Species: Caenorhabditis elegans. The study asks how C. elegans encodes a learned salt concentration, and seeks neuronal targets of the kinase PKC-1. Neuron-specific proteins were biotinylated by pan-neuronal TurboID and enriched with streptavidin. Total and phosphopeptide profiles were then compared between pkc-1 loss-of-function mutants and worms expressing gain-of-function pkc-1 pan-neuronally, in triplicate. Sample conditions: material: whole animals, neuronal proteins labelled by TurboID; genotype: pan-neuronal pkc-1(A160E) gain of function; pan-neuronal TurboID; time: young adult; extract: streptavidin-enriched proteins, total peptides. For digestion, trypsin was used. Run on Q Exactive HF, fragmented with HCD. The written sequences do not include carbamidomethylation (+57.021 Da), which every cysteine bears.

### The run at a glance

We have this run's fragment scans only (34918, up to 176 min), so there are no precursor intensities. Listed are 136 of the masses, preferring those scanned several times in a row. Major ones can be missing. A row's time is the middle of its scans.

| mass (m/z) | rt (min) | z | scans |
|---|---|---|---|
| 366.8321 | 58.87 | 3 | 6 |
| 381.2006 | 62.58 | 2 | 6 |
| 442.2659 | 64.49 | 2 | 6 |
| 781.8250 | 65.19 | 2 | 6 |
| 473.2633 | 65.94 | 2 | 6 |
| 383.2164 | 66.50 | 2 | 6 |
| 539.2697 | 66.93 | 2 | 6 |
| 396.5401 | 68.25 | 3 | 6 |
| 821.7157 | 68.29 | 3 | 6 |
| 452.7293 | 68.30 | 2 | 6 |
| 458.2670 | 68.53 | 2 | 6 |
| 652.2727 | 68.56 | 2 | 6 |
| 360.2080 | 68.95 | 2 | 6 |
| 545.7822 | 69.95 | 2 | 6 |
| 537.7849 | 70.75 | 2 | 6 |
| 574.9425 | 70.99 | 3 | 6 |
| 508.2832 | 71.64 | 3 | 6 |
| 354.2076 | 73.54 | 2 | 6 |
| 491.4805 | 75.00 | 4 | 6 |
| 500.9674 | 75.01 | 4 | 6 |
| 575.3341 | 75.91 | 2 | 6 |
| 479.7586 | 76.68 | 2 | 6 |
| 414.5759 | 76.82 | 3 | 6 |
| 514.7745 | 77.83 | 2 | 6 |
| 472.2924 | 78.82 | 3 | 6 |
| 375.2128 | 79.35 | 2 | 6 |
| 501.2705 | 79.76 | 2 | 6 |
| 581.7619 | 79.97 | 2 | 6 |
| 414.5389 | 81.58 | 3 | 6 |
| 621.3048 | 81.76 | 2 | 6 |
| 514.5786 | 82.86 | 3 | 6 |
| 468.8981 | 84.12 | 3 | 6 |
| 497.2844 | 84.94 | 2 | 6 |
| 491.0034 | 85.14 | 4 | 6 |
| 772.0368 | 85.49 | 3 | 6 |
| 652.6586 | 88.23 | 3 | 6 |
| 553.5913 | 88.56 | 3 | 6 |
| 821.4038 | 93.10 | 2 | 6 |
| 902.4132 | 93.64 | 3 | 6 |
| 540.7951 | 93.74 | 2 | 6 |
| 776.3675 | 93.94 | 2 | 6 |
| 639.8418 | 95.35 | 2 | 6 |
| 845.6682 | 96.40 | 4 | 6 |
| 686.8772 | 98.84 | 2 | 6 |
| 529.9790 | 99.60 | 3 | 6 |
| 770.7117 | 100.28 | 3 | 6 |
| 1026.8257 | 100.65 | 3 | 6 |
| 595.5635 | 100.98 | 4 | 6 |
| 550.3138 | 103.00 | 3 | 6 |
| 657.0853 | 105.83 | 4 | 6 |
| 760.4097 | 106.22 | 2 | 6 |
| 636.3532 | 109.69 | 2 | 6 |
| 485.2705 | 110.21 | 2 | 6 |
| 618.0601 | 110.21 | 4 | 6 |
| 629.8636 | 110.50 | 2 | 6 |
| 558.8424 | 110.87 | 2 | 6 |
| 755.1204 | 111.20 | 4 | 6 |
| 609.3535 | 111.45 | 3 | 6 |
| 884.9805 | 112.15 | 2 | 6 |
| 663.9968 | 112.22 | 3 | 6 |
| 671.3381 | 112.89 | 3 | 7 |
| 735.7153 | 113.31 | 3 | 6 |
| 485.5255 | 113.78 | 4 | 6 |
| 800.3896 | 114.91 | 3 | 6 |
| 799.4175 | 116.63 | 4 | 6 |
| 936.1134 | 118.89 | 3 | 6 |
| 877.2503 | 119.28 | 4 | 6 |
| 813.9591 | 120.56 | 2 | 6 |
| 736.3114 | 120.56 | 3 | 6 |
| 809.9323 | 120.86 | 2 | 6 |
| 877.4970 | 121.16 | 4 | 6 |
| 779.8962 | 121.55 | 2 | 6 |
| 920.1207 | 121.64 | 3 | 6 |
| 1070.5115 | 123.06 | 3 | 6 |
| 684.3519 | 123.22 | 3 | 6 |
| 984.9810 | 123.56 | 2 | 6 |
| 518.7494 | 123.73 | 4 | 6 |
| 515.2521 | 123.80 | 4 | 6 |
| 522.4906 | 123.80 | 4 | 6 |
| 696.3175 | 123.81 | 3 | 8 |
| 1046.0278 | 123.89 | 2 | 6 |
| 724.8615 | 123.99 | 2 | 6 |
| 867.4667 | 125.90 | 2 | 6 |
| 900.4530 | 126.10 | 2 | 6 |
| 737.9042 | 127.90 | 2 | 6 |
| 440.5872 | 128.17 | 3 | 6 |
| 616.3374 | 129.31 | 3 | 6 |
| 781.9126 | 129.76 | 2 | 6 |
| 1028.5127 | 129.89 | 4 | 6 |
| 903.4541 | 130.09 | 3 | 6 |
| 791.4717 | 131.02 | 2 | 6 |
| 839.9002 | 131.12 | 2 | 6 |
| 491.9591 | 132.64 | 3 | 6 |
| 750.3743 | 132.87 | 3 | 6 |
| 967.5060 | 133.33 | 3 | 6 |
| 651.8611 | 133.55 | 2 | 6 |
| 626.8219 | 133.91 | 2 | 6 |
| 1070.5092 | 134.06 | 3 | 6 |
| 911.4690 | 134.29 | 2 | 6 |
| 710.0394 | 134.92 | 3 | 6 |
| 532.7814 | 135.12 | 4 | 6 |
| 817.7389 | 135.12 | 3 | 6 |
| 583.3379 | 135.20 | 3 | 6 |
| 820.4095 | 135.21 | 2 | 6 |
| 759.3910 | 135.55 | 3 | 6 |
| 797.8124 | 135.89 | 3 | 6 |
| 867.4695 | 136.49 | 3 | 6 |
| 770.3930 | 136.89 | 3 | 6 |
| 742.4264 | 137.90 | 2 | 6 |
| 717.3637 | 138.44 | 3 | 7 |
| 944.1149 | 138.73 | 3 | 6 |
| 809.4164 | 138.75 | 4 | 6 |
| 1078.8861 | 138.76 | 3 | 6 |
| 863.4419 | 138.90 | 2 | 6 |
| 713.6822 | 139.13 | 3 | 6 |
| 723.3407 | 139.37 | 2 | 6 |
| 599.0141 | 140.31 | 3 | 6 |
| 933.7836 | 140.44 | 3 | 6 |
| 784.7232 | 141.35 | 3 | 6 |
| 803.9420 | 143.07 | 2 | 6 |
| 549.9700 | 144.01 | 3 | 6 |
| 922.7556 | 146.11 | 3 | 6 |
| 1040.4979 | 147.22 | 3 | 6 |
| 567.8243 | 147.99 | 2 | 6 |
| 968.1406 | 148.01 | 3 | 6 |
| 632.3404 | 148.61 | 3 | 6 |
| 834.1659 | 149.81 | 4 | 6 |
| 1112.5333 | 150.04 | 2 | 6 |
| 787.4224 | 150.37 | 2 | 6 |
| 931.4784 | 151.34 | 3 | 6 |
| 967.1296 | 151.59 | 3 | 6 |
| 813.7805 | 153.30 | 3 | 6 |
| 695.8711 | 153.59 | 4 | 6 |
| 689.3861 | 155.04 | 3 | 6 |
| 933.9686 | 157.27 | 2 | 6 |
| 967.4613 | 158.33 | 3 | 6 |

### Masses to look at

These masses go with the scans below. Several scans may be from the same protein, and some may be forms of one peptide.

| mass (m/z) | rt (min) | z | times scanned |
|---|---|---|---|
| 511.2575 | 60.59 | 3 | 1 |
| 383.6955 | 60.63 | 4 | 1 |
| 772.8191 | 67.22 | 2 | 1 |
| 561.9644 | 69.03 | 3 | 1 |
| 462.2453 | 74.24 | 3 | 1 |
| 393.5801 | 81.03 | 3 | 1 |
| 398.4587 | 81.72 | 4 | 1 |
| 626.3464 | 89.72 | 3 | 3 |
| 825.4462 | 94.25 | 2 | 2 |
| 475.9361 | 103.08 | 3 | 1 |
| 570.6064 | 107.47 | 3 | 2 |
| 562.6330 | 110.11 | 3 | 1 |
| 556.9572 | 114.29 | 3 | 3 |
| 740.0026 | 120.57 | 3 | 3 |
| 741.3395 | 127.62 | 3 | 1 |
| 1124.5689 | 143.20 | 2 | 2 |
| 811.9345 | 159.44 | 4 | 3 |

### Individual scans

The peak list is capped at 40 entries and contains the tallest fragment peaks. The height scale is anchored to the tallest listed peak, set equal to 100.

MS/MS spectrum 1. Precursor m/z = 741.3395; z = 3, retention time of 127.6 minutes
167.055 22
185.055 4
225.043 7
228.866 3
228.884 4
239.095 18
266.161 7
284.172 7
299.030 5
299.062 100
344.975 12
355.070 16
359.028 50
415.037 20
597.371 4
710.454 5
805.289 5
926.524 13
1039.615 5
Assignments:
* 266.161 = y_2-H2O
* 284.172 = y_2
* 597.371 = y_5
* 710.454 = y_6
* 926.524 = y_8
* 1039.615 = y_9
Proposed peptide: DDPTCFDNSMLSELTLVHK - strong
Protein: adenosine deaminase (adah-1, H2KYI5)

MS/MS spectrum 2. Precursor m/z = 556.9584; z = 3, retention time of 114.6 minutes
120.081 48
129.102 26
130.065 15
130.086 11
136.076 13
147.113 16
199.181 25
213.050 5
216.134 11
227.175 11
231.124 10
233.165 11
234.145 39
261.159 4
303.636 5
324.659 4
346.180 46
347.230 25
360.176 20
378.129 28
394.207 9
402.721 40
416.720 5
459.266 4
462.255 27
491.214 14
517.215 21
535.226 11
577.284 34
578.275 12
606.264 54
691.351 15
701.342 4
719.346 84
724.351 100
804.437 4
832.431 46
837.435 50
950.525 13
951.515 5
Assignments:
* 120.081 = F immonium
* 129.102 = y_1-H2O
* 130.086 = y_1-NH3
* 147.113 = y_1
* 199.181 = int LI-CO
* 213.050 = b_2
* 216.134 = y_2-H2O
* 227.175 = int LI
* 233.165 = int IF-CO
* 234.145 = y_2
* 261.159 = int IF
* 303.636 = b_6++
* 347.230 = y_3
* 360.176 = b_7++
* 378.129 = int FDD
* 416.720 = b_8++
* 462.255 = y_4
* 491.214 = int IFDD
* 517.215 = b_5-H2O
* 535.226 = b_5
* 577.284 = y_5
* 606.264 = b_6
* 691.351 = a_7
* 701.342 = b_7-H2O
* 719.346 = b_7
* 724.351 = y_6
* 804.437 = a_8
* 832.431 = b_8
* 837.435 = y_7
* 950.525 = y_8
Proposed peptide: DN[-17.0265]GKHALIIFDDLSK - moderate
Protein: ATP synthase subunit alpha, mitochondrial (atp-1, Q9XXK1), if the peptide is right

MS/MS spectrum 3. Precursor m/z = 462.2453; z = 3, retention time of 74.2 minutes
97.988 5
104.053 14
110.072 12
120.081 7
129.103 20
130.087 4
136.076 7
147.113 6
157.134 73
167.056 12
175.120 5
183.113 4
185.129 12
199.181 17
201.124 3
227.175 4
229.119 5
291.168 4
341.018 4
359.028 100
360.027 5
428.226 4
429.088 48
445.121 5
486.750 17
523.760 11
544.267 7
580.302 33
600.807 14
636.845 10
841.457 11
Assignments:
* 104.053 = M immonium
* 110.072 = H immonium
* 120.081 = F immonium
* 175.120 = y_1
* 486.750 = y_8++
* 544.267 = b_4
* 841.457 = y_7
Proposed peptide: KFHMENVVPQR - weak
Protein: Nuclear Hormone Receptor family (nhr-95, Q8MYP0), if the peptide is right

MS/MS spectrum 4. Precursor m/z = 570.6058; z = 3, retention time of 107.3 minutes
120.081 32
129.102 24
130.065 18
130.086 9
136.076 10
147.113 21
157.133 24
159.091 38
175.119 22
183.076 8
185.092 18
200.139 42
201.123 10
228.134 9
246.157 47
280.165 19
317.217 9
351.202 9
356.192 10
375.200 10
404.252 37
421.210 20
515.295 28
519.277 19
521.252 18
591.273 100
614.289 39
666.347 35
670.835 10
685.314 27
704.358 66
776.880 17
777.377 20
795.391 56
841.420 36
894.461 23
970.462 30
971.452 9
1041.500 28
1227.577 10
Assignments:
* 120.081 = F immonium
* 129.102 = y_1-H2O
* 130.086 = y_1-NH3
* 147.113 = y_1
* 200.139 = a_2
* 228.134 = b_2
* 317.217 = y_3
* 356.192 = b_3
* 404.252 = y_4
* 519.277 = y_5
* 666.347 = y_6
* 685.314 = b_6
* 777.377 = y_7-H2O
* 795.391 = y_7
* 894.461 = y_8
Proposed peptide: NIQAEEMVEFDSGIK - very strong
Protein: ATP synthase subunit alpha, mitochondrial (atp-1, Q9XXK1)

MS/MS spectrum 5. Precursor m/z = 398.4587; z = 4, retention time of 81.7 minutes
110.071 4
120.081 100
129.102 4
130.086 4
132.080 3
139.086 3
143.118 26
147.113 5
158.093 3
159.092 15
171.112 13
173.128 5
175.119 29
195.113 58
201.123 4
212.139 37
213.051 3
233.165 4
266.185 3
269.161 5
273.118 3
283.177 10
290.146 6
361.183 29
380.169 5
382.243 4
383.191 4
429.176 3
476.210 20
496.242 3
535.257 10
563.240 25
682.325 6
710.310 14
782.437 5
Assignments: nothing assigned
Proposed peptide: unidentified

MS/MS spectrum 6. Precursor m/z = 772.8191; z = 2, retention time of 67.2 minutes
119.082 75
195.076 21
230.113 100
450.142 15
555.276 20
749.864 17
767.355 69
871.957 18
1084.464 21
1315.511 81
Assignments:
* 230.113 = b_2
* 1315.511 = y_11
Proposed peptide: TQEIACNDGFDM[+15.9949]K - weak
Protein: GATOR complex protein NPRL3 (nprl-3, Q20069), if the peptide is right

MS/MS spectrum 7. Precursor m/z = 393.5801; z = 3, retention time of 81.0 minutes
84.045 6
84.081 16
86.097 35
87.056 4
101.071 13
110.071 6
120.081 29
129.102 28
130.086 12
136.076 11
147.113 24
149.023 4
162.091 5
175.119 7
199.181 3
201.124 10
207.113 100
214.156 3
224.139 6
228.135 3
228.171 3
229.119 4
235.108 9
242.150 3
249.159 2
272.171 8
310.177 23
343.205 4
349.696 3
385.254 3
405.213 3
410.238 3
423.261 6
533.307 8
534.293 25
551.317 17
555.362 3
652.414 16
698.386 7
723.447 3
Assignments:
* 84.045 = E-H2O immonium
* 84.081 = K-NH3 immonium
* 86.097 = L/I immonium
* 175.119 = y_1
* 201.124 = a_2
* 229.119 = b_2
* 272.171 = y_2
* 310.177 = b_3-H2O
* 385.254 = y_3
* 555.362 = y_5
* 652.414 = y_6
* 723.447 = y_7
Proposed peptide: VEVKAPGIIPR - very strong
Protein: ATP synthase subunit alpha, mitochondrial (atp-1, Q9XXK1)

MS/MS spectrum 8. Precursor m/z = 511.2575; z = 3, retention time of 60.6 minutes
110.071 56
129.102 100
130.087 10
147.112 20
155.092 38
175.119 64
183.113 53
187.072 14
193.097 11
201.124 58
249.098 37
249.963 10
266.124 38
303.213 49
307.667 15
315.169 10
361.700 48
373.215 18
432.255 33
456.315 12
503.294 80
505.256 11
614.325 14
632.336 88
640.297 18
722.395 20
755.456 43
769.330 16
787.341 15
Assignments:
* 175.119 = y_1
* 187.072 = int AD
* 201.124 = a_2
* 303.213 = y_2
* 307.667 = y_5-H2O++
* 373.215 = y_6++
* 432.255 = y_3
* 503.294 = y_4
* 505.256 = parent-H2O+++
* 614.325 = y_5-H2O
* 632.336 = y_5
* 640.297 = b_6-H2O
* 769.330 = b_7-H2O
* 787.341 = b_7
Proposed peptide: EVDKADELEAEKR - very strong
Protein: DUF148 domain-containing protein (CELE_Y47G6A.15, Q65XX4)

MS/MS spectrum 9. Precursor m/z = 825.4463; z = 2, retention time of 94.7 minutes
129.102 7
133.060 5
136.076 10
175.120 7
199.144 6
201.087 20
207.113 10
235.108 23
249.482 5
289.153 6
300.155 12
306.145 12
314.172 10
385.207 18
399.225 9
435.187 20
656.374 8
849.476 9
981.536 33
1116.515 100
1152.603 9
Assignments:
* 133.060 = y_1
* 199.144 = b_2
* 300.155 = y_3-NH3
* 314.172 = b_3
* 385.207 = b_4
* 399.225 = int VDAL
* 656.374 = y_7
* 981.536 = y_10
* 1152.603 = y_12
Proposed peptide: VVDALGNPIDGKGPIAN - strong
Protein: ATP synthase subunit alpha, mitochondrial (atp-1, Q9XXK1)

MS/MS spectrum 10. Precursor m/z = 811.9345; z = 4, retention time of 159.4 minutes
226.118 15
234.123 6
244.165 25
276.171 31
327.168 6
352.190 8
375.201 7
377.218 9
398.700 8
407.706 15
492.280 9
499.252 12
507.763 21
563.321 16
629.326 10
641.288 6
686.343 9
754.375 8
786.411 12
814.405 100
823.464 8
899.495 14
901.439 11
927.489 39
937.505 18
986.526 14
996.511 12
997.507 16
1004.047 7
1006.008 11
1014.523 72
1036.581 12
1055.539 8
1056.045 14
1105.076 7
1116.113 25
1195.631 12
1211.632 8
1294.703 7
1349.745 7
Assignments:
* 226.118 = int PQ
* 244.165 = y_2
* 276.171 = int FK
* 327.168 = int PQT
* 375.201 = int NFL
* 377.218 = int TFK
* 398.700 = b_7-H2O++
* 407.706 = b_7++
* 492.280 = y_4
* 499.252 = b_9-NH3++
* 507.763 = b_9++
* 563.321 = y_5
* 629.326 = b_5
* 641.288 = int PQTDAQ
* 686.343 = b_6
* 786.411 = a_7
* 814.405 = b_7
* 823.464 = y_7
* 899.495 = a_8
* 927.489 = b_8
* 937.505 = y_8
* 986.526 = a_9
* 996.511 = b_9-H2O
* 997.507 = b_9-NH3
* 1006.008 = b_18++
* 1014.523 = b_9
* 1036.581 = y_9
* 1055.539 = b_19++
* 1056.045 = b_19++ isotope
* 1105.076 = b_20++
* 1116.113 = y_20++
* 1211.632 = b_22++
* 1349.745 = y_12
Proposed peptide: TIREEGQISPQTDAQLKDVVVNFLATFKP - very strong
Protein: ATP synthase subunit alpha, mitochondrial (atp-1, Q9XXK1)

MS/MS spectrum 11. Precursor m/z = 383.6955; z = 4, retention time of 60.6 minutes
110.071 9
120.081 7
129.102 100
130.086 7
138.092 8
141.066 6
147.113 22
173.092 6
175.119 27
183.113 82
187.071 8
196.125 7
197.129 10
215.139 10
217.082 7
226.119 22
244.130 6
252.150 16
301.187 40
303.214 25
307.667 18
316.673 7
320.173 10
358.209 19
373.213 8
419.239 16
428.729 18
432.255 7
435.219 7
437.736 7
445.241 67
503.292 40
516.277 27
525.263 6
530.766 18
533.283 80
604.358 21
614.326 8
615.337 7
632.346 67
Same neutral mass as scan 8, at another charge and at about the same time. Recurring here: scan 8's y_1, y_2, y_3, y_4 and y_6++.
Assignments:
* 175.119 = y_1
* 252.150 = y_4++
* 303.214 = y_2
* 307.667 = y_5-H2O++
* 316.673 = y_5++
* 373.213 = y_6++
* 428.729 = y_7-H2O++
* 432.255 = y_3
* 435.219 = y_11+++
* 437.736 = y_7++
* 503.292 = y_4
* 525.263 = b_5-H2O
* 530.766 = y_9++
* 614.326 = y_5-H2O
Proposed peptide: EVDKADELEAEKR - very strong
Protein: DUF148 domain-containing protein (CELE_Y47G6A.15, Q65XX4)
Likely interfering peptide: RYVNVASGPGK [z=3] - y_1 147.113, y_3 301.187, b_2 320.173, y_4 358.209, b_3 419.239, y_5 445.241, y_6 516.277, b_4 533.283

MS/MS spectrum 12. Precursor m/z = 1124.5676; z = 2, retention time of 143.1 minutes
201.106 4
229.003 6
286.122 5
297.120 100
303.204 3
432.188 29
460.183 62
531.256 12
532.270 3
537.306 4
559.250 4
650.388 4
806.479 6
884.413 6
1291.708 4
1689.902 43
Assignments:
* 286.122 = int PMG
* 297.120 = b_3
* 303.204 = y_3
* 432.188 = a_4
* 460.183 = b_4
* 531.256 = a_5
* 537.306 = y_5
* 559.250 = b_5
* 650.388 = y_6
* 806.479 = y_8
* 1689.902 = y_16
Proposed peptide: [-17.0265]-QGQYVPMGIEEQVGVIYAGVK - strong
Protein: ATP synthase subunit alpha, mitochondrial (atp-1, Q9XXK1)

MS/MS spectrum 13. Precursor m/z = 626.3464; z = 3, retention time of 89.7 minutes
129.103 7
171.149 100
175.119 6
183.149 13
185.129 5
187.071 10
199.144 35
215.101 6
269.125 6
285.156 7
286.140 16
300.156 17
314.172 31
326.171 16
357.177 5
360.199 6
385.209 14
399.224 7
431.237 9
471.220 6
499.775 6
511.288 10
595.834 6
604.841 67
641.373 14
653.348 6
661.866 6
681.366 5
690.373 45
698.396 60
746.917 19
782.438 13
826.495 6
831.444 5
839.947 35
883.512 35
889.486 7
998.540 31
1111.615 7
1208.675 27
Compared with scan 9, the neutral mass is about 227.14 Da heavier. Shared peaks include scan 9's b_2, b_3 and b_4. Shifted by that mass: scan 9's y_1 to 360.199 (y_3 here), y_7 to 883.512 (y_9 here), y_10 to 1208.675 (y_12 here).
Assignments:
* 171.149 = a_2
* 175.119 = y_1
* 185.129 = int AL
* 187.071 = int DA
* 199.144 = b_2
* 215.101 = int VD
* 269.125 = int GNP
* 285.156 = int LGN
* 286.140 = int VDA
* 300.156 = int DAL
* 314.172 = b_3
* 326.171 = int PID
* 357.177 = int DALG
* 360.199 = y_3
* 385.209 = b_4
* 399.224 = int VDAL
* 431.237 = y_4
* 499.775 = y_10++
* 511.288 = int PIDGK
* 595.834 = y_12-H2O++
* 604.841 = y_12++
* 641.373 = y_6
* 653.348 = y_13-NH3++
* 661.866 = y_13++
* 681.366 = y_7-NH3
* 690.373 = y_14++
* 698.396 = y_7
* 746.917 = y_15++
* 782.438 = y_16++
* 826.495 = y_8
* 831.444 = y_17-NH3++
* 839.947 = y_17++
* 883.512 = y_9
* 889.486 = y_18++
* 998.540 = y_10
* 1111.615 = y_11
* 1208.675 = y_12
Proposed peptide: VVDALGNPIDGKGPIANAR - very strong
Protein: ATP synthase subunit alpha, mitochondrial (atp-1, Q9XXK1)

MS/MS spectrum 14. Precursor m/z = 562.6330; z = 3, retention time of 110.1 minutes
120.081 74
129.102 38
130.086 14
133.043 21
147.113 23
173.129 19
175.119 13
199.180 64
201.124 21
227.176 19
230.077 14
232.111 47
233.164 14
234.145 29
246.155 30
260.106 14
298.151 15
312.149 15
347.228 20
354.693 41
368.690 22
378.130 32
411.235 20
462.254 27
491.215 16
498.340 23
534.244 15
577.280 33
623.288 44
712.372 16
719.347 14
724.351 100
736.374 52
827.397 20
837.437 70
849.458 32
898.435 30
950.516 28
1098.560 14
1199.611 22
Assignments:
* 120.081 = F immonium
* 129.102 = y_1-H2O
* 130.086 = y_1-NH3
* 147.113 = y_1
* 173.129 = int LS-CO
* 201.124 = int LS
* 230.077 = b_2
* 234.145 = y_2
* 312.149 = b_6++
* 347.228 = y_3
* 368.690 = b_7++
* 378.130 = int FDD
* 462.254 = y_4
* 491.215 = int IFDD
* 534.244 = b_5-H2O
* 577.280 = y_5
* 623.288 = b_6
* 719.347 = b_7-NH3
* 724.351 = y_6
* 736.374 = b_7
* 837.437 = y_7
* 849.458 = b_8
* 950.516 = y_8
Proposed peptide: DNGKHALIIFDDLSK - very strong
Protein: ATP synthase subunit alpha, mitochondrial (atp-1, Q9XXK1)
Likely interfering peptide: ILCVTSLADTLHDAR [z=3] - y_1 175.119, b_2 227.176, y_2 246.155, y_6 712.372, y_7 827.397, y_8 898.435, y_10 1098.560

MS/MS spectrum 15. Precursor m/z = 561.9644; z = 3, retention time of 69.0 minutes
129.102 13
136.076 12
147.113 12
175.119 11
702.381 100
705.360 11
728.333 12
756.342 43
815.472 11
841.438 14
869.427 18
Assignments:
* 129.102 = y_1-H2O
* 147.113 = y_1
* 702.381 = y_8
* 756.342 = b_8
* 815.472 = y_9
* 869.427 = b_9
Proposed peptide: DGRGAGQNIIPASTGAAK - weak
Protein: Glyceraldehyde-3-phosphate dehydrogenase 2 (gpd-2, P17329) (or a close relative), if the peptide is right

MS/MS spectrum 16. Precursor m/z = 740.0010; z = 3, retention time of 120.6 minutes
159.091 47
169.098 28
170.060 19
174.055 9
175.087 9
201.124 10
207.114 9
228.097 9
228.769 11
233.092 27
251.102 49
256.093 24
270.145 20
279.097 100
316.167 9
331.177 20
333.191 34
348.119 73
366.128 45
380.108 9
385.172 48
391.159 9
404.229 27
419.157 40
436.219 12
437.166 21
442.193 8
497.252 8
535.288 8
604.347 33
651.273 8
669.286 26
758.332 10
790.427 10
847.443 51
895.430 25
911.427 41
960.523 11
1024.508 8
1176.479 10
Assignments: nothing assigned
Proposed peptide: none found

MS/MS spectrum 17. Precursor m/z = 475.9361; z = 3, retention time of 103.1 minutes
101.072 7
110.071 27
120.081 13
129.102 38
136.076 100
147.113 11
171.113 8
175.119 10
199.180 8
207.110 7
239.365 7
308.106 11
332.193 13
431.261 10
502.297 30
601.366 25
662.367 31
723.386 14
Assignments:
* 101.072 = Q immonium
* 120.081 = F immonium
* 129.102 = y_1-H2O
* 136.076 = Y immonium
* 147.113 = y_1
* 171.113 = int VA
* 308.106 = int FC
* 332.193 = y_3
* 431.261 = y_4
* 502.297 = y_5
* 601.366 = y_6
* 662.367 = b_5
Proposed peptide: KLFCIYVAVGQK - very strong
Protein: ATP synthase subunit alpha, mitochondrial (atp-1, Q9XXK1)

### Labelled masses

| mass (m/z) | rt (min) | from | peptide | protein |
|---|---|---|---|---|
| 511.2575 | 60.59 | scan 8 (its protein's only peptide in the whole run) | EVDKADELEAEKR | DUF148 domain-containing protein (Q65XX4) (rests on one peptide) |
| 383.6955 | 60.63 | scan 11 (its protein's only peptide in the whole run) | EVDKADELEAEKR | DUF148 domain-containing protein (Q65XX4) (rests on one peptide) |
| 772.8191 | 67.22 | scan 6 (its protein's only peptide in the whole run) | TQEIACNDGFDM[+15.9949]K (uncertain) | nprl-3, if the peptide is right (rests on one peptide) |
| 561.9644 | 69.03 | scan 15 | DGRGAGQNIIPASTGAAK (uncertain) | gpd-2 (or a close relative), if the peptide is right |
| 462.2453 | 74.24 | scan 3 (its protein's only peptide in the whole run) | KFHMENVVPQR (only a guess) | nhr-95, if the peptide is right (rests on one peptide) |
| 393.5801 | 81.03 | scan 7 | VEVKAPGIIPR | atp-1 |
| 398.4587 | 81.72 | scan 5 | unknown | - |
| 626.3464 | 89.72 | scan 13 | VVDALGNPIDGKGPIANAR | atp-1 |
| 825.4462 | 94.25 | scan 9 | VVDALGNPIDGKGPIAN | atp-1 |
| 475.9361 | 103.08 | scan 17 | KLFCIYVAVGQK | atp-1 |
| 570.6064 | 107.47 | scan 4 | NIQAEEMVEFDSGIK | atp-1 |
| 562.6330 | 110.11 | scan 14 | DNGKHALIIFDDLSK | atp-1 |
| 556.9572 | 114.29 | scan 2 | DN[-17.0265]GKHALIIFDDLSK (uncertain) | atp-1, if the peptide is right |
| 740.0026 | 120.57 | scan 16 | unknown | - |
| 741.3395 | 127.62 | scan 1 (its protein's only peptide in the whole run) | DDPTCFDNSMLSELTLVHK | adah-1 (rests on one peptide) |
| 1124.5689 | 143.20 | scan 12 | [-17.0265]-QGQYVPMGIEEQVGVIYAGVK | atp-1 |
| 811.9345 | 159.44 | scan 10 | TIREEGQISPQTDAQLKDVVVNFLATFKP | atp-1 |

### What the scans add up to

- Scans 4, 7, 9, 10, 12, 13, 14 and 17: 8 peptides of ATP synthase subunit alpha, mitochondrial (atp-1, Q9XXK1). These scans cover residues 74-88, 135-153, 157-167, 226-237, 287-301, 458-478 and 510-538 of its 538 residues. Scan 2 may belong here too.